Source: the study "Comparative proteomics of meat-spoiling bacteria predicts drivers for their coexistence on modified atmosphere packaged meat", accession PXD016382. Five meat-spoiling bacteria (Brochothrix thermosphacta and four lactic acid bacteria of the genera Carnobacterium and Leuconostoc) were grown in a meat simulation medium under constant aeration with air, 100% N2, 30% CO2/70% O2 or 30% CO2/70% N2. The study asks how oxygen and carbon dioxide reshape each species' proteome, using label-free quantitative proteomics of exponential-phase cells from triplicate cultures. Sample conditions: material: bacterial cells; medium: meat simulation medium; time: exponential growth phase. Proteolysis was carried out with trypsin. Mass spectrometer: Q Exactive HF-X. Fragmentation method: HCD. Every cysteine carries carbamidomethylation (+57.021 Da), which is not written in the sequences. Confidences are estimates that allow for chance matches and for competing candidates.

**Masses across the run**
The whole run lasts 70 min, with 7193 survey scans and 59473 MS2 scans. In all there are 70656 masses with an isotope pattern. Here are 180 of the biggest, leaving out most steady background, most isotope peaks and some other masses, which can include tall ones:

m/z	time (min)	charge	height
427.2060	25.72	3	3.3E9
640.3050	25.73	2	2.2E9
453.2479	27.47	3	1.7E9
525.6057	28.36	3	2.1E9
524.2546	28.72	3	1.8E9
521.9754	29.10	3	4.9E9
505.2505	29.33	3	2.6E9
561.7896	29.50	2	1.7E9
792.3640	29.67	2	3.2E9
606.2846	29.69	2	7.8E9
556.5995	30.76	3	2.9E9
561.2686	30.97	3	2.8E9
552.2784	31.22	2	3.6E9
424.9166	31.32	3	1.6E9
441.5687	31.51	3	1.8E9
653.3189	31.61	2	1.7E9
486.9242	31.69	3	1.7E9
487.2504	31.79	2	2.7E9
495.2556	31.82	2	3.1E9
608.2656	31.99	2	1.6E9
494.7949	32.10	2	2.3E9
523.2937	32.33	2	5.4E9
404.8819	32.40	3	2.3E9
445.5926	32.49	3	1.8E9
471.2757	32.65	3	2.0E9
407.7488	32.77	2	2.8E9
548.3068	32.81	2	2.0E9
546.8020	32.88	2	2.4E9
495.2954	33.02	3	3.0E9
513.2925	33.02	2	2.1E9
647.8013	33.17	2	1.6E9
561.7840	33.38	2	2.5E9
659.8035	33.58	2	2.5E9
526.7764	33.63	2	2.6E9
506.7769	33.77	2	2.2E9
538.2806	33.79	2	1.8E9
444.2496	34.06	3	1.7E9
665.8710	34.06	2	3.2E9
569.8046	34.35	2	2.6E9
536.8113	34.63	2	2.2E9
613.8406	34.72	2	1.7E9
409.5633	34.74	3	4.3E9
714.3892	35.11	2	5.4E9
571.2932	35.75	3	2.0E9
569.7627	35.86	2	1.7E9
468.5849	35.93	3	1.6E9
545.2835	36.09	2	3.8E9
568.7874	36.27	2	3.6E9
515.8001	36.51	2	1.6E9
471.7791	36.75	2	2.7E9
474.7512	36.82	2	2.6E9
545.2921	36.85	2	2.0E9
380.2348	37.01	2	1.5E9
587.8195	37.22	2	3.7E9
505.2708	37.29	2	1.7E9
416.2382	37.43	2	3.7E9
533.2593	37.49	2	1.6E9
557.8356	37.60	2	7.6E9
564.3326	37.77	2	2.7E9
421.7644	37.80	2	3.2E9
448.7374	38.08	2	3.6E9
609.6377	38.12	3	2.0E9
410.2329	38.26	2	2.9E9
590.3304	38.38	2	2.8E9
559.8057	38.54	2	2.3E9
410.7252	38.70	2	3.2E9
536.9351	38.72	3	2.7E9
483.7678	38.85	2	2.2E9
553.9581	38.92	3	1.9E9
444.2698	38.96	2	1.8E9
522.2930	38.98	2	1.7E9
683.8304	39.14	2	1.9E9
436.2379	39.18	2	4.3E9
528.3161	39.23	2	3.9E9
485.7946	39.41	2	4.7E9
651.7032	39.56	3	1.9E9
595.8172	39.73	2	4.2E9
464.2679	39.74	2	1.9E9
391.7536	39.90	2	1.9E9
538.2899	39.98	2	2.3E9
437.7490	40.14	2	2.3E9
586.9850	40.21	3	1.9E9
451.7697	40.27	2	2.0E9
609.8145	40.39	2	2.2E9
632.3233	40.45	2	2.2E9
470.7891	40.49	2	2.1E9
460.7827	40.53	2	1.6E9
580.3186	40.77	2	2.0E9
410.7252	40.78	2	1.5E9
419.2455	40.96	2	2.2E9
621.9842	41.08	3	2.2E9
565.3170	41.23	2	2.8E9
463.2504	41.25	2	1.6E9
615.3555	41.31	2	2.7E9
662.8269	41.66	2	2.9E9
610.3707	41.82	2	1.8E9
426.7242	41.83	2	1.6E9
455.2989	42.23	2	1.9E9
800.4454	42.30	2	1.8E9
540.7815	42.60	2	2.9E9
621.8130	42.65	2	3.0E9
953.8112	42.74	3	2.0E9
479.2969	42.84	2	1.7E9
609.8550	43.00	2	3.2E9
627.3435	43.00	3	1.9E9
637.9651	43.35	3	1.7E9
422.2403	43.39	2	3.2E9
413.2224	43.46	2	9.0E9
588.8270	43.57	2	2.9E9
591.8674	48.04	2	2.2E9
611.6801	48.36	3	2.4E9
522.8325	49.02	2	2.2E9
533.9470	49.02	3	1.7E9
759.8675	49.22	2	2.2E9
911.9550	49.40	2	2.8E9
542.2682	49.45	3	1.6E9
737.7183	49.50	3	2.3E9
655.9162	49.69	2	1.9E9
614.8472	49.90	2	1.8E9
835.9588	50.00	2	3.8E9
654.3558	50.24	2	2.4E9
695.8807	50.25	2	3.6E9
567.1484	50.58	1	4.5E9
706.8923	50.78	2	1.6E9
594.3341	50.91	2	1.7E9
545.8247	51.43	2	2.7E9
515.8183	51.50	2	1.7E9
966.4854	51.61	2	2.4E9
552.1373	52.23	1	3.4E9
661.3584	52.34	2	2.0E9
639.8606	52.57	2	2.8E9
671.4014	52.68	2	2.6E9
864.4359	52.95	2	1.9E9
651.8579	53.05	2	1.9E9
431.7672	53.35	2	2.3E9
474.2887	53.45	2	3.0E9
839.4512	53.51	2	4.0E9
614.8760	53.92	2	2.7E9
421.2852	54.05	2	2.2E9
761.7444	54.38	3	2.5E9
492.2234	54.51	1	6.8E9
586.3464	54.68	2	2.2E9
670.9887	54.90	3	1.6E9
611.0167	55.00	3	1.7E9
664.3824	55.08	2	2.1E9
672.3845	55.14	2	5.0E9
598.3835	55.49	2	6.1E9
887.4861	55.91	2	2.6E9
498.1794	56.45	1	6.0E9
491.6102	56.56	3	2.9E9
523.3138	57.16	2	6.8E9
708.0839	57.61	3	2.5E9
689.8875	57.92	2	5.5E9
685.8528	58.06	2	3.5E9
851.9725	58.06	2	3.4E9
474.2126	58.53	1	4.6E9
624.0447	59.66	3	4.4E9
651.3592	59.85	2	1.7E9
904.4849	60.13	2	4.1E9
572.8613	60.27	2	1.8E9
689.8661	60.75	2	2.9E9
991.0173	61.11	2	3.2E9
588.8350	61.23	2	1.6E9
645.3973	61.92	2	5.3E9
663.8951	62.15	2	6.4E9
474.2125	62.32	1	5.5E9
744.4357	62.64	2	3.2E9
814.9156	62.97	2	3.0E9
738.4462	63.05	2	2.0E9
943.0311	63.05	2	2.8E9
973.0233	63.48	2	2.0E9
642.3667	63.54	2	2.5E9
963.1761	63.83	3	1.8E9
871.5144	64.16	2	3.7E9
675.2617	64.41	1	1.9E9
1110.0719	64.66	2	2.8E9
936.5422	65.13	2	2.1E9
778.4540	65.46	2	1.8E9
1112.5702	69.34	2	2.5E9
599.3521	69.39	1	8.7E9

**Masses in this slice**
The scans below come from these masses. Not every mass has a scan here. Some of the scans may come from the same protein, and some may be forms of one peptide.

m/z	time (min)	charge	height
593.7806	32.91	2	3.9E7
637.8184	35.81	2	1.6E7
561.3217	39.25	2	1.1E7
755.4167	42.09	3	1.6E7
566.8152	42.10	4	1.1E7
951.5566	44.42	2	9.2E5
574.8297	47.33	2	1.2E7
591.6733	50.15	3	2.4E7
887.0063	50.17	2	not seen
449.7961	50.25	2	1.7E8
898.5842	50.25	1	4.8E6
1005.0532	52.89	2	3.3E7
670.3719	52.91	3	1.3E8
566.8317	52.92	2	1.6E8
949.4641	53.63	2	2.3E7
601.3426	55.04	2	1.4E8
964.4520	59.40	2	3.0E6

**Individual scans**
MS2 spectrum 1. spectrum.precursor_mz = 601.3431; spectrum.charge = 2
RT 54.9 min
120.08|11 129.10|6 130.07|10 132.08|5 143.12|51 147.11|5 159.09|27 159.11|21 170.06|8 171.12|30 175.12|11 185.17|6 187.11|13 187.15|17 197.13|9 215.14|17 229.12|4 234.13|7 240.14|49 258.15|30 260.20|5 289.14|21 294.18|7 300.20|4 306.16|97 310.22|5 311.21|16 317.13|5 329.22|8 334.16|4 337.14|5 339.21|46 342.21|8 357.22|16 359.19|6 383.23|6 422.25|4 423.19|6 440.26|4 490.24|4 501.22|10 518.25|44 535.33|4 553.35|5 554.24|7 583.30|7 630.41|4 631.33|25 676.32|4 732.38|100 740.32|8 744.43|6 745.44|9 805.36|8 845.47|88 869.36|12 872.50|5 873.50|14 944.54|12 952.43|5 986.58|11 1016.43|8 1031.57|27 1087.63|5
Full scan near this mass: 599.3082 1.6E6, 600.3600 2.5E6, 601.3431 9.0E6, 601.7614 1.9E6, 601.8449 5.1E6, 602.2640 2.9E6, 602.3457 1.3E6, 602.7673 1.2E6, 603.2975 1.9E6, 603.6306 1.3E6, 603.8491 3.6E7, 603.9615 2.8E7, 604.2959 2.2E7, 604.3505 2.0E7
Assignments: 143.12 a2, 159.11 internal SV-CO, 171.12 b2, 175.12 y1, 187.11 internal SV, 187.15 internal IT-CO, 197.13 internal IT-H2O, 215.14 internal IT, 240.14 b3-H2O, 258.15 b3, 289.14 y2-NH3, 300.20 internal ISV, 306.16 y2, 329.22 a4, 339.21 b4-H2O, 357.22 b4, 501.22 y4-NH3, 518.25 y4, 553.35 b6-H2O, 631.33 y5, 732.38 y6, 845.47 y7, 944.54 y8, 1031.57 y9
Candidates:
- GISVITLPDMR, 0.99

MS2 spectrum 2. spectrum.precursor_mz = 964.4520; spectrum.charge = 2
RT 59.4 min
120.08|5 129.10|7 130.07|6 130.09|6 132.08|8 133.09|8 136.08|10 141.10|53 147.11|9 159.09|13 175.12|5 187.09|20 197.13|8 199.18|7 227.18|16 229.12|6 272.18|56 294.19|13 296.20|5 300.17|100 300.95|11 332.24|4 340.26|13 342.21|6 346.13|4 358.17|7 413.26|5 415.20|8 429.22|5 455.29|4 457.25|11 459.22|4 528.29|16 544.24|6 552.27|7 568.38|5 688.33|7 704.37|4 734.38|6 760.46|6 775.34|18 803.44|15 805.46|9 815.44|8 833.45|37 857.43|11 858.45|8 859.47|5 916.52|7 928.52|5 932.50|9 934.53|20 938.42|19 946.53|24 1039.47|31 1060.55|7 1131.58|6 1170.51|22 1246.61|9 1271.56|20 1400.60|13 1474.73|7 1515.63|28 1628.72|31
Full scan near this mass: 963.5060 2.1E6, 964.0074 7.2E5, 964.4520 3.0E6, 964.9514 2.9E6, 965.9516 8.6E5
Assignments: 120.08 imm F, 129.10 y1-H2O, 130.09 y1-NH3, 136.08 imm Y, 147.11 y1, 159.09 imm W, 229.12 internal LD, 272.18 a2, 294.19 y2, 300.17 b2, 346.13 internal DET, 358.17 internal LDE, 413.26 b3, 415.20 internal WLD, 457.25 y3, 459.22 internal LDET, 528.29 b4, 688.33 y5, 938.42 y7, 1039.47 y8, 1170.51 y9, 1271.56 y10, 1400.60 b11, 1515.63 y12, 1628.72 y13
Candidates:
- LWLDETMTYSCAYFK, 0.99

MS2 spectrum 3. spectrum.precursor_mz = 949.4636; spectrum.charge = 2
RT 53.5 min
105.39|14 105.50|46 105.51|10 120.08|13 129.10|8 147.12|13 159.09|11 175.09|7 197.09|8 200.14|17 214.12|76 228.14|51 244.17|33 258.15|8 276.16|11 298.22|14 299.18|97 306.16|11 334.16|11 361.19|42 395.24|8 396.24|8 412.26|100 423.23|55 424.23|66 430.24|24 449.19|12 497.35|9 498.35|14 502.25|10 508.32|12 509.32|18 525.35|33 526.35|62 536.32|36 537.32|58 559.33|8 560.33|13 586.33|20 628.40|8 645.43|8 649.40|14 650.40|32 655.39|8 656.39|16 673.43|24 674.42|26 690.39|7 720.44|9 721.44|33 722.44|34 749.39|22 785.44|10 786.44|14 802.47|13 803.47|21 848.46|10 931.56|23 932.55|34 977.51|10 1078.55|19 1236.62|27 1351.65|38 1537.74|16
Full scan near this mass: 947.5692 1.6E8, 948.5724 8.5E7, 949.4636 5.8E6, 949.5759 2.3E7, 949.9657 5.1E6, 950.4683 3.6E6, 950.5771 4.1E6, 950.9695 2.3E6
Assignments: 120.08 imm F, 129.10 y1-H2O, 147.12 y1, 159.09 imm W, 197.09 b2-NH3, 214.12 b2, 244.17 y2, 361.19 b3, 430.24 y4, 449.19 internal FWD, 586.33 y6, 749.39 y7, 848.46 y8, 977.51 y9, 1078.55 y10, 1236.62 y12, 1351.65 y13, 1537.74 y14
Candidates:
- VNFWDGTTEVYGVGEPK, 0.99

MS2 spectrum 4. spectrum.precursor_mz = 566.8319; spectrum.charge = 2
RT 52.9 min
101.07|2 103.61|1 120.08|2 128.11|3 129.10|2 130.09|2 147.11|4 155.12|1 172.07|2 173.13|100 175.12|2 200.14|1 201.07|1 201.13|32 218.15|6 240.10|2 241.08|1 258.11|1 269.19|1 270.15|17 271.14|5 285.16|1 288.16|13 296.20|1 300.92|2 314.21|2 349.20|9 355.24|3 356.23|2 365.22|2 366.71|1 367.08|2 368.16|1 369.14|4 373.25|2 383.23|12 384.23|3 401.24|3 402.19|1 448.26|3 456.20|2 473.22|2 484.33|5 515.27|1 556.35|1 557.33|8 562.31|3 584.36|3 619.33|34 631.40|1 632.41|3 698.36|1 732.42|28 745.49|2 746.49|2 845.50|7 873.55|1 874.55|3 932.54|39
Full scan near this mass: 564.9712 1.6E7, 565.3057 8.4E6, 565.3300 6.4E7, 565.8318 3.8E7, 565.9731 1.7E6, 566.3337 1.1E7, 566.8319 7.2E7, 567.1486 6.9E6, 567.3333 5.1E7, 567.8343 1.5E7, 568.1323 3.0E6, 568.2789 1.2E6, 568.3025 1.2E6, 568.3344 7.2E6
Assignments: 129.10 y1-H2O, 130.09 y1-NH3, 147.11 y1, 172.07 internal GN, 173.13 a2, 200.14 y2-H2O, 201.13 b2, 218.15 y2, 270.15 b3-H2O, 271.14 internal GNV, 285.16 internal LGN, 288.16 b3, 296.20 internal ISL-H2O, 314.21 internal ISL, 349.20 y3, 366.71 y7²⁺, 373.25 a4, 383.23 b4-H2O, 384.23 internal LGNV, 401.24 b4, 402.19 internal GNVM, 448.26 y4, 562.31 y5, 619.33 y6, 732.42 y7, 845.50 y8, 932.54 y9
Candidates:
- SISLLGNVMAK, 0.99

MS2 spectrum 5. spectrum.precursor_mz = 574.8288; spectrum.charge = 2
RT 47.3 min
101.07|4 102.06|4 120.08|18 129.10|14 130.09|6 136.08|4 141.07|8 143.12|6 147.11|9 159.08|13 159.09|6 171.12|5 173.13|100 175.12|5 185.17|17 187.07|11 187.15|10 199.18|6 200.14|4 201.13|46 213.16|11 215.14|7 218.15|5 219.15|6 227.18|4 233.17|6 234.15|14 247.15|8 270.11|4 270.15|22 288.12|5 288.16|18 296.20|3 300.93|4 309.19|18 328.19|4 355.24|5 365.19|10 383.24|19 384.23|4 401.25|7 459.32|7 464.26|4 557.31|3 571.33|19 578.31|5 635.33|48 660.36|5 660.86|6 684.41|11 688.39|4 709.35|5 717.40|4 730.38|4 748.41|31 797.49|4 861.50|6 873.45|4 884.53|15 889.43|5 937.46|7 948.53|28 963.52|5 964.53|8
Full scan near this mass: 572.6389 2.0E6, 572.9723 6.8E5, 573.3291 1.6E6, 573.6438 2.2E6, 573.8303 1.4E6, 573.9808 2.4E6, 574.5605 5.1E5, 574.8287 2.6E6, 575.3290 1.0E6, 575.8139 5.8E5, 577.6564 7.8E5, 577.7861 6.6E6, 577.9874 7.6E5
Compared with scan 4, this peptide measures about 15.99 Da heavier. Recurring here: that scan's b2, b3, b4, y1 and y2. Shifted by that mass: scan 4's y3 to 365.19, y4 to 464.26, y5 to 578.31, y6 to 635.33, y7 to 748.41.
Assignments: 129.10 y1-H2O, 130.09 y1-NH3, 143.12 internal LG-CO, 147.11 y1, 171.12 internal LG, 173.13 a2, 199.18 internal LL-CO, 200.14 y2-H2O, 201.13 b2, 218.15 y2, 227.18 internal LL, 270.15 b3-H2O, 288.16 b3, 365.19 y3, 383.24 b4-H2O, 401.25 b4, 464.26 y4, 571.33 y6-CH4SO, 578.31 y5, 635.33 y6, 684.41 y7-CH4SO, 748.41 y7, 797.49 y8-CH4SO, 861.50 y8, 884.53 y9-CH4SO, 948.53 y9
Candidates:
- SISLLGNVM(ox)AK, 0.99

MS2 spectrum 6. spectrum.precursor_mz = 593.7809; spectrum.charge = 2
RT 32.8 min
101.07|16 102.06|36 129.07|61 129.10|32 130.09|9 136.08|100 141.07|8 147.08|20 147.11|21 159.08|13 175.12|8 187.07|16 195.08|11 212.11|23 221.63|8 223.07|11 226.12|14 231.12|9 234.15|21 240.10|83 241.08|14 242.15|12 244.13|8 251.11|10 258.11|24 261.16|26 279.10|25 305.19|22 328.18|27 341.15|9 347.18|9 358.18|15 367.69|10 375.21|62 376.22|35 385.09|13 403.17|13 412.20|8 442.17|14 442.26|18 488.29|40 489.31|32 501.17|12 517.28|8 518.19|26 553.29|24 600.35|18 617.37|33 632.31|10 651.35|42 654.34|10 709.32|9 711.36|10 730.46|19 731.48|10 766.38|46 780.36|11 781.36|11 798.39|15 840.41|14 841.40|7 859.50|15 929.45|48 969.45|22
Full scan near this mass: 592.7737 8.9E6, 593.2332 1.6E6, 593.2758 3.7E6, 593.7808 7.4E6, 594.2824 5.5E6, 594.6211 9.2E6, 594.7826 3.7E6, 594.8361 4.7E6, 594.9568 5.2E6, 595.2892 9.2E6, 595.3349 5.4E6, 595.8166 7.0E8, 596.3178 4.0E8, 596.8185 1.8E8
Assignments: 101.07 imm Q, 102.06 a1, 129.10 y1-H2O, 130.09 y1-NH3, 136.08 imm Y, 147.11 y1, 240.10 b2-H2O, 241.08 b2-NH3, 244.13 y2-NH3, 251.11 internal YD-CO, 258.11 b2, 261.16 y2, 279.10 internal YD, 375.21 y3, 403.17 b3-H2O, 442.17 internal YDY, 488.29 y4, 518.19 b4-H2O, 651.35 y5, 766.38 y6, 929.45 y7
Candidates:
- EQYDYINNK, 0.99

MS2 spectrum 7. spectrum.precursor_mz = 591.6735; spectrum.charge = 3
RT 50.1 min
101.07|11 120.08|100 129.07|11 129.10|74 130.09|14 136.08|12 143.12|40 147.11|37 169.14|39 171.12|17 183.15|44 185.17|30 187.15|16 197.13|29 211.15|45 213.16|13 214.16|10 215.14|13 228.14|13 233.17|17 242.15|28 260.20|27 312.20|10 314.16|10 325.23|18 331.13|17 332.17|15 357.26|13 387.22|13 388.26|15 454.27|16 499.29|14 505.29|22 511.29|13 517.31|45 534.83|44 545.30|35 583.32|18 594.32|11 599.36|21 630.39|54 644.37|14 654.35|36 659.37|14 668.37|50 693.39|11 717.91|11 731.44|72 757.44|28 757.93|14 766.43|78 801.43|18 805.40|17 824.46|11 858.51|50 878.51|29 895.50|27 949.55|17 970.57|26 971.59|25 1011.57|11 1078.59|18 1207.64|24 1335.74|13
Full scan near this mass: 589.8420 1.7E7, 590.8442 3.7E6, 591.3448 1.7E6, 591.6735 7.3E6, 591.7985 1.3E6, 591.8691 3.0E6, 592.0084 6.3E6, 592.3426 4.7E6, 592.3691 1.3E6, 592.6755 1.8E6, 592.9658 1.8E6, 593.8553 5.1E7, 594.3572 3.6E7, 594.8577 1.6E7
Assignments: 101.07 a2, 120.08 imm F, 129.07 b2, 129.10 y1-H2O, 130.09 y1-NH3, 143.12 internal GI-CO, 147.11 y1, 169.14 internal PV-CO, 171.12 internal GI, 183.15 internal IP-CO, 187.15 internal TL-CO, 197.13 internal PV, 211.15 internal IP, 214.16 a3, 215.14 internal TL, 242.15 b3, 260.20 y2, 325.23 internal PVK, 388.26 y3, 454.27 internal PVKE, 499.29 y4-H2O, 511.29 y13³⁺, 517.31 y4, 583.32 internal PVKEE, 630.39 y5, 654.35 internal PVKEEA, 659.37 y11-H2O²⁺, 668.37 y11²⁺, 717.91 y12²⁺, 731.44 y6, 766.43 y13²⁺, 824.46 b8, 878.51 y7, 895.50 b9, 949.55 y8, 1078.59 y9, 1207.64 y10, 1335.74 y11
Candidates:
- AGIPVKEEAFTLEQLK, 0.99

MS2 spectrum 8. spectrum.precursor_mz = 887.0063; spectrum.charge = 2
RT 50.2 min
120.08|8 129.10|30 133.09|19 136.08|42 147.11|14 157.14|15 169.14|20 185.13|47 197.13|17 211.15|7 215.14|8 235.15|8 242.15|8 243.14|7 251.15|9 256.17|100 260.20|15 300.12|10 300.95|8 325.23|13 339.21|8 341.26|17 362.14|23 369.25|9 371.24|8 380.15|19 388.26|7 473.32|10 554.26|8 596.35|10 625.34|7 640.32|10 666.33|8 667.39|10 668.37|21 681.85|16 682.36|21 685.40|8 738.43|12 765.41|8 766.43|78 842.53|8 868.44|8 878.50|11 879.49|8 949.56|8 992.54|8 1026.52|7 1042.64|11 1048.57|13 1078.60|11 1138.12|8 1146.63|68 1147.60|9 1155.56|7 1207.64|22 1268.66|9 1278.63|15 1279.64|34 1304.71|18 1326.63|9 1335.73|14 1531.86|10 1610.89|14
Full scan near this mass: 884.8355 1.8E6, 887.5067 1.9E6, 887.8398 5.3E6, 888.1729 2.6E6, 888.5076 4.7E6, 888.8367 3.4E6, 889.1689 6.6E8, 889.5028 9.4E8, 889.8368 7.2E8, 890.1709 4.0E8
Same neutral mass as scan 7, in a different charge state and at about the same time. Shared peaks include that scan's y1, y2, y3, y9, y10, y11, y11²⁺ and y13²⁺.
Assignments: 120.08 imm F, 129.10 y1-H2O, 147.11 y1, 242.15 b3, 260.20 y2, 325.23 internal PVK, 339.21 b4, 371.24 y3-NH3, 388.26 y3, 668.37 y11²⁺, 766.43 y13²⁺, 1078.60 y9, 1207.64 y10, 1335.73 y11, 1531.86 y13
Candidates:
- AGIPVKEEAFTLEQLK, 0.99

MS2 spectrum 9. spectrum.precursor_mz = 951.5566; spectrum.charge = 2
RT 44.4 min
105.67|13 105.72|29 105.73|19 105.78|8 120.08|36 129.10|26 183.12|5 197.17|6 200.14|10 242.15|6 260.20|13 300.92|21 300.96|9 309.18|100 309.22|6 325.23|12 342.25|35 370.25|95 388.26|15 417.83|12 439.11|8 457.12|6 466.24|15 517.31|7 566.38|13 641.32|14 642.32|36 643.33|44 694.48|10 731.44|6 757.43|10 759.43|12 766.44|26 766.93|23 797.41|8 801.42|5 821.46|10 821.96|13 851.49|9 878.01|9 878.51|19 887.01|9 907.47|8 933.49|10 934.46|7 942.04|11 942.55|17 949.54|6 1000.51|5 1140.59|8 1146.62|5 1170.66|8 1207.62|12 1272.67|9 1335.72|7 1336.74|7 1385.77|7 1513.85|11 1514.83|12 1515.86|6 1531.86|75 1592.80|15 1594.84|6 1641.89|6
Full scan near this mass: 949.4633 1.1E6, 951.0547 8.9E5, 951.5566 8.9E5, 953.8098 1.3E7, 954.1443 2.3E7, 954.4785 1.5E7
Assignments: 120.08 imm F, 129.10 y1-H2O, 183.12 b2-NH3, 200.14 b2, 242.15 internal AGI, 260.20 y2, 325.23 internal PVK, 342.25 a4, 370.25 b4, 388.26 y3, 517.31 y4, 566.38 b6, 694.48 b7, 731.44 y6, 757.43 b14²⁺, 766.44 y13²⁺, 821.46 b15²⁺, 821.96 b15²⁺ isotope, 851.49 y15²⁺, 878.01 b16²⁺, 878.51 y7, 887.01 y16²⁺, 942.04 precursor-H2O²⁺, 942.55 precursor-NH3²⁺, 949.54 y8, 1170.66 b11, 1207.62 y10, 1335.72 y11, 1513.85 b14, 1514.83 y13-NH3, 1531.86 y13, 1641.89 b15
Candidates:
- KAGIPVKEEAFTLEQLK at M+1, 0.99

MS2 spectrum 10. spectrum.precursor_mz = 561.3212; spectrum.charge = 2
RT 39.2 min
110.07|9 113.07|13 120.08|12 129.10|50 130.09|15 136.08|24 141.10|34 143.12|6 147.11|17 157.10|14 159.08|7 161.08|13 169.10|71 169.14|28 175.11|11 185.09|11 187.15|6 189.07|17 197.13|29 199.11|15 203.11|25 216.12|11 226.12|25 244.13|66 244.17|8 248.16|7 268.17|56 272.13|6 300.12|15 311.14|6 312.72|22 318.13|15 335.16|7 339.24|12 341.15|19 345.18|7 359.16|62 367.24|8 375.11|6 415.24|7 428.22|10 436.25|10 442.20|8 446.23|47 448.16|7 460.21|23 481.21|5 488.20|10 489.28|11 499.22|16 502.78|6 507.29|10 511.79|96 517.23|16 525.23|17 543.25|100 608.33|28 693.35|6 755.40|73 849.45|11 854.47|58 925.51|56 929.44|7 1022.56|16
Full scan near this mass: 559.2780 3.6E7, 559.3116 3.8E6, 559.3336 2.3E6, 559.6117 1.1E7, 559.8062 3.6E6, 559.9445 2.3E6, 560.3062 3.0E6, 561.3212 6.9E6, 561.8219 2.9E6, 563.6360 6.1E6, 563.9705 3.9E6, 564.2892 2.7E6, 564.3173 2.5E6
Assignments: 120.08 imm F, 129.10 y1-H2O, 130.09 y1-NH3, 147.11 y1, 169.14 a2, 197.13 b2, 248.16 y2, 268.17 b3, 339.24 a4, 367.24 b4, 415.24 internal PAVF, 436.25 y4, 489.28 y5-H2O, 502.78 y10-H2O²⁺, 507.29 y5, 511.79 y10²⁺, 608.33 y6, 755.40 y7, 854.47 y8, 925.51 y9, 1022.56 y10
Candidates:
- VPAVFTASTTK, 0.99

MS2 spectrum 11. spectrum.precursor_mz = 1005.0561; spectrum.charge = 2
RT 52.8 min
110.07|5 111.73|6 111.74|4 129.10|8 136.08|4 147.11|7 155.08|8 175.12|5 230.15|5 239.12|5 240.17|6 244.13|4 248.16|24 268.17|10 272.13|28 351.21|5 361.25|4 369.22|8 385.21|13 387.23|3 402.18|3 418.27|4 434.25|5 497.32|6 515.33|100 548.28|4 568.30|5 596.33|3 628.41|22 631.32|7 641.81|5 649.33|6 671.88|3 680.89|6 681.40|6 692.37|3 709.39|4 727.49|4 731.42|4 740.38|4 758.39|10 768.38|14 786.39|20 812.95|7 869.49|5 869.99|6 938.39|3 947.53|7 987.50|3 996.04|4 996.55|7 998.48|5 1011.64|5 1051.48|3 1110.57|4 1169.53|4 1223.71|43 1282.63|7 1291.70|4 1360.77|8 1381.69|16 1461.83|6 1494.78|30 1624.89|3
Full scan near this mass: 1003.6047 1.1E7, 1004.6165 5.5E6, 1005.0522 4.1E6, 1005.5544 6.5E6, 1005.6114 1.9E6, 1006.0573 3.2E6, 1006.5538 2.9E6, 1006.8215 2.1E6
Assignments: 110.07 imm H, 129.10 y1-H2O, 136.08 imm Y, 147.11 y1, 155.08 internal PG, 230.15 y2-H2O, 239.12 internal TH, 244.13 a3, 248.16 y2, 268.17 internal LPG, 272.13 b3, 361.25 y3, 369.22 internal PGIT, 385.21 b4, 402.18 internal YTH, 418.27 y4, 497.32 y5-H2O, 515.33 y5, 548.28 b5, 628.41 y6, 631.32 b6-H2O, 641.81 b12²⁺, 649.33 b6, 671.88 y13-H2O²⁺, 680.89 y13²⁺, 681.40 y13²⁺ isotope, 727.49 y7, 731.42 y14²⁺, 758.39 a7, 768.38 b7-H2O, 786.39 b7, 812.95 y15²⁺, 869.49 y16²⁺, 869.99 y16²⁺ isotope, 947.53 y18²⁺, 996.04 precursor-H2O²⁺, 996.55 precursor-NH3²⁺, 998.48 b9, 1011.64 y10, 1169.53 b11, 1223.71 y12, 1282.63 b12, 1360.77 y13, 1381.69 b13, 1461.83 y14, 1494.78 b14, 1624.89 y15
Candidates:
- DGVIYTHPDGNLVLPGITK, 0.99

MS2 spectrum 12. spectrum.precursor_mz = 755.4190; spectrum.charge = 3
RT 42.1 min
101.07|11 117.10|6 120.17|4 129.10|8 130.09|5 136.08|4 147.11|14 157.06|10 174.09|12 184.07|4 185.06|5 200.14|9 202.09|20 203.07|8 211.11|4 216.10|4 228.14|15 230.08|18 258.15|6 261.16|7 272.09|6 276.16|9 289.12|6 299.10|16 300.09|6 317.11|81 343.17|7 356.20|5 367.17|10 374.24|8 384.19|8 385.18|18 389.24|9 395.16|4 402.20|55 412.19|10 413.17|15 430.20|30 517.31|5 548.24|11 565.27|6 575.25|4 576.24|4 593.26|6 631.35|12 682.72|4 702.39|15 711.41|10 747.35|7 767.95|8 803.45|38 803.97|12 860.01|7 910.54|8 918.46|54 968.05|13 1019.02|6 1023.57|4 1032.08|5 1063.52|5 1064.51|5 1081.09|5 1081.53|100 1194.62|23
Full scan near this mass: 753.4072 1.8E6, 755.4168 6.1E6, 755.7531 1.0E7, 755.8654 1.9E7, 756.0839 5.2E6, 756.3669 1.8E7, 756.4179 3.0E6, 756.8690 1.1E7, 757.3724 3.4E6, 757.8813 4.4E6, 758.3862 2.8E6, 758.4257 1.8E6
Assignments: 101.07 imm Q, 129.10 y1-H2O, 130.09 y1-NH3, 147.11 y1, 174.09 a2, 184.07 b2-H2O, 185.06 b2-NH3, 202.09 b2, 261.16 y2, 374.24 y3, 711.41 y12²⁺, 767.95 y13²⁺, 860.01 y15²⁺, 910.54 y16²⁺, 968.05 y17²⁺, 1023.57 y18-NH3²⁺, 1032.08 y18²⁺
Candidates:
- NSQDTLAIAQQNKVEHILNK, 0.99

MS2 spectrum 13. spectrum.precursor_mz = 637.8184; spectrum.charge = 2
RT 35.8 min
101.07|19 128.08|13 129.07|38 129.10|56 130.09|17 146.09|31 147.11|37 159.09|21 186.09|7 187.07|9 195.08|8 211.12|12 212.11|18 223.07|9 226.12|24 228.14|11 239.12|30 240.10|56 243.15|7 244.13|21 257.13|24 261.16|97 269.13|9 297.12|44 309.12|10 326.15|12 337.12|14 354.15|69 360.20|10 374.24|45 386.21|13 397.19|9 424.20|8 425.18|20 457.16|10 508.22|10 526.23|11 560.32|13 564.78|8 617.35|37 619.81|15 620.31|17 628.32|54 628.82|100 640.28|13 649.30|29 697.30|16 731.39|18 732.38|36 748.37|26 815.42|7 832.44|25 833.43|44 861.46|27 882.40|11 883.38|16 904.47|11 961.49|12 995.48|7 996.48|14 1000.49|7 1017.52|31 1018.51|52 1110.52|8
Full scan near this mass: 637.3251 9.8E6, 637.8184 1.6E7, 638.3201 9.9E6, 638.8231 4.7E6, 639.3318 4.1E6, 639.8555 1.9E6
Assignments: 101.07 a1, 129.07 internal GA, 129.10 y1-H2O, 130.09 y1-NH3, 147.11 y1, 159.09 imm W, 186.09 internal QG, 228.14 internal LN, 239.12 b2-H2O, 240.10 b2-NH3, 243.15 y2-H2O, 244.13 y2-NH3, 257.13 b2, 261.16 y2, 297.12 b3-NH3, 354.15 b4-NH3, 374.24 y3, 424.20 b5-H2O, 425.18 b5-NH3, 526.23 b6-NH3, 560.32 y4, 564.78 y11-H2O²⁺, 617.35 y5, 628.82 precursor-H2O²⁺, 640.28 b7-H2O, 697.30 b8-H2O, 732.38 y6, 815.42 y7-H2O, 833.43 y7, 883.38 b9-H2O, 904.47 y8, 961.49 y9, 996.48 b10-H2O, 1000.49 y10-H2O, 1018.51 y10, 1110.52 b11-H2O
Candidates:
- QQGGATN(deam)GWLNK, 0.98

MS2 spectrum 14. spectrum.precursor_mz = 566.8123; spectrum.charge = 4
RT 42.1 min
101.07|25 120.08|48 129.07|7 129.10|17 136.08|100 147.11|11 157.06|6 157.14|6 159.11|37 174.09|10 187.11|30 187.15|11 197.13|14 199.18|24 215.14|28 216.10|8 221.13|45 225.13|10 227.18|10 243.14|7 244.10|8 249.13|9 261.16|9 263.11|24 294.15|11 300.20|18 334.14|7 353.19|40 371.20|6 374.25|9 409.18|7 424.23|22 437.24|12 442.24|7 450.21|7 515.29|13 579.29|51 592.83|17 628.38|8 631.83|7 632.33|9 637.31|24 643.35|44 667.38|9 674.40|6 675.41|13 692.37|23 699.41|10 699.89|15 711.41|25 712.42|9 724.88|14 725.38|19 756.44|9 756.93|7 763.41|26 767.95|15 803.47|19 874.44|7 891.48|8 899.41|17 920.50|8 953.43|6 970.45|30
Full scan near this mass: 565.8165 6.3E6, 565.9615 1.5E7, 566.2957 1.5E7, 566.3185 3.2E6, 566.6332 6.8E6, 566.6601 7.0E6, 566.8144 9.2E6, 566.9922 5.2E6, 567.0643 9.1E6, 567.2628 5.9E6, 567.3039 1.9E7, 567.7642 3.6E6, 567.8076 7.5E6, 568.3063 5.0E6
Same neutral mass as scan 12, in a different charge state and at about the same time. Recurring here: scan 12's y1, y2, y3, y12²⁺ and y13²⁺.
Assignments: 101.07 imm Q, 129.10 y1-H2O, 147.11 y1, 174.09 a2, 261.16 y2, 374.25 y3, 667.38 y11-NH3²⁺, 711.41 y12²⁺, 767.95 y13²⁺, 803.47 y14²⁺
Candidates:
- NSQDTLAIAQQNKVEHILNK, 0.90
Likely co-fragmented peptide: ELQALGLDM(ox)K/2 at m/z 567.30, with 243.14 b2, 294.15 y2, 371.20 b3, 409.18 y3, 442.24 b4, 579.29 y5, 692.37 y6, 763.41 y7, 891.48 y8

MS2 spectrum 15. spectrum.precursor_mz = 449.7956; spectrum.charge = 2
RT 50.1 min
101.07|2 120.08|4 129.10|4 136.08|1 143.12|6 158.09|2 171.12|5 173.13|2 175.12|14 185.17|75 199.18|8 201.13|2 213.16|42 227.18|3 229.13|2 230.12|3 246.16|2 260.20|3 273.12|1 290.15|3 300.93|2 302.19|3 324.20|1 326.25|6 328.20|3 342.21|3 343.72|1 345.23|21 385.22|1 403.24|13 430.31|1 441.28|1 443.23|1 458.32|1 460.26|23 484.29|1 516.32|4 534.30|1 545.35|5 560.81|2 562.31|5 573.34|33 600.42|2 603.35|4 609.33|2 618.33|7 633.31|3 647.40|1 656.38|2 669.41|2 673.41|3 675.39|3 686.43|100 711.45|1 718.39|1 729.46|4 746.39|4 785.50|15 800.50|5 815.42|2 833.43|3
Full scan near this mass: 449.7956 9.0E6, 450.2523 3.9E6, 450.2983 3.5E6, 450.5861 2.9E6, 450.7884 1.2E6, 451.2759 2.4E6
Assignments: 143.12 internal VA-CO, 158.09 y1-NH3, 171.12 internal VA, 175.12 y1, 185.17 a2, 199.18 internal LL-CO, 213.16 b2, 227.18 internal LL, 229.13 y2-NH3, 246.16 y2, 326.25 b3, 328.20 y3-NH3, 342.21 internal LLD, 343.72 y6²⁺, 345.23 y3, 441.28 internal VLLD, 443.23 y4-NH3, 460.26 y4, 573.34 y5, 669.41 y6-NH3, 686.43 y6, 785.50 y7
Candidates:
- IVLLDVAR, 0.98
Likely co-fragmented peptide: IDRVFDSLLDR/3 at m/z 450.25, with 290.15 y2, 385.22 b3, 403.24 y3, 484.29 b4, 516.32 y4, 603.35 y5, 718.39 y6, 746.39 b6, 833.43 b7

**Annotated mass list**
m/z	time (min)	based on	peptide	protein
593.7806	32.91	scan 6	EQYDYINNK	Class I SAM-dependent methyltransferase (A0A2R7ZTL5)
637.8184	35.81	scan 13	QQGGATN(deam)GWLNK	Class I SAM-dependent methyltransferase (A0A2R7ZTL5)
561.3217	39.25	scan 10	VPAVFTASTTK	dat
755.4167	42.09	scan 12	NSQDTLAIAQQNKVEHILNK	Class I SAM-dependent methyltransferase (A0A2R7ZTL5)
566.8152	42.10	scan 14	NSQDTLAIAQQNKVEHILNK	Class I SAM-dependent methyltransferase (A0A2R7ZTL5)
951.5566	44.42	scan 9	KAGIPVKEEAFTLEQLK at M+1	dat
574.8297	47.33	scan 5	SISLLGNVM(ox)AK	dat
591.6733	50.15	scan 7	AGIPVKEEAFTLEQLK	dat
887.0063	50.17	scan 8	AGIPVKEEAFTLEQLK	dat
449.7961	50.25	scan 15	IVLLDVAR	dat
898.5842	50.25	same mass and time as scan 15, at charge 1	IVLLDVAR	dat
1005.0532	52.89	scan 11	DGVIYTHPDGNLVLPGITK	dat
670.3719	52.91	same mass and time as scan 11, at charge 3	DGVIYTHPDGNLVLPGITK	dat
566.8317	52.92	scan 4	SISLLGNVMAK	dat
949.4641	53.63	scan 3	VNFWDGTTEVYGVGEPK	Class I SAM-dependent methyltransferase (A0A2R7ZTL5)
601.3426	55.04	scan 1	GISVITLPDMR	dat
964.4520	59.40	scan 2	LWLDETMTYSCAYFK	Class I SAM-dependent methyltransferase (A0A2R7ZTL5)

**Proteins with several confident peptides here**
- Scans 1, 4, 5, 7, 8, 9, 10, 11 and 15: 7 peptides of D-alanine aminotransferase (dat, A0A7Z8CYZ4). These scans cover residues 109-119, 130-140, 148-158 and 190-233 of its 286 residues.
- Scans 2, 3, 6, 12, 13 and 14: 5 peptides of Class I SAM-dependent methyltransferase (CKN69_03590, A0A2R7ZTL5). These scans cover residues 21-37, 125-159, 198-206 and 273-284 of its 389 residues.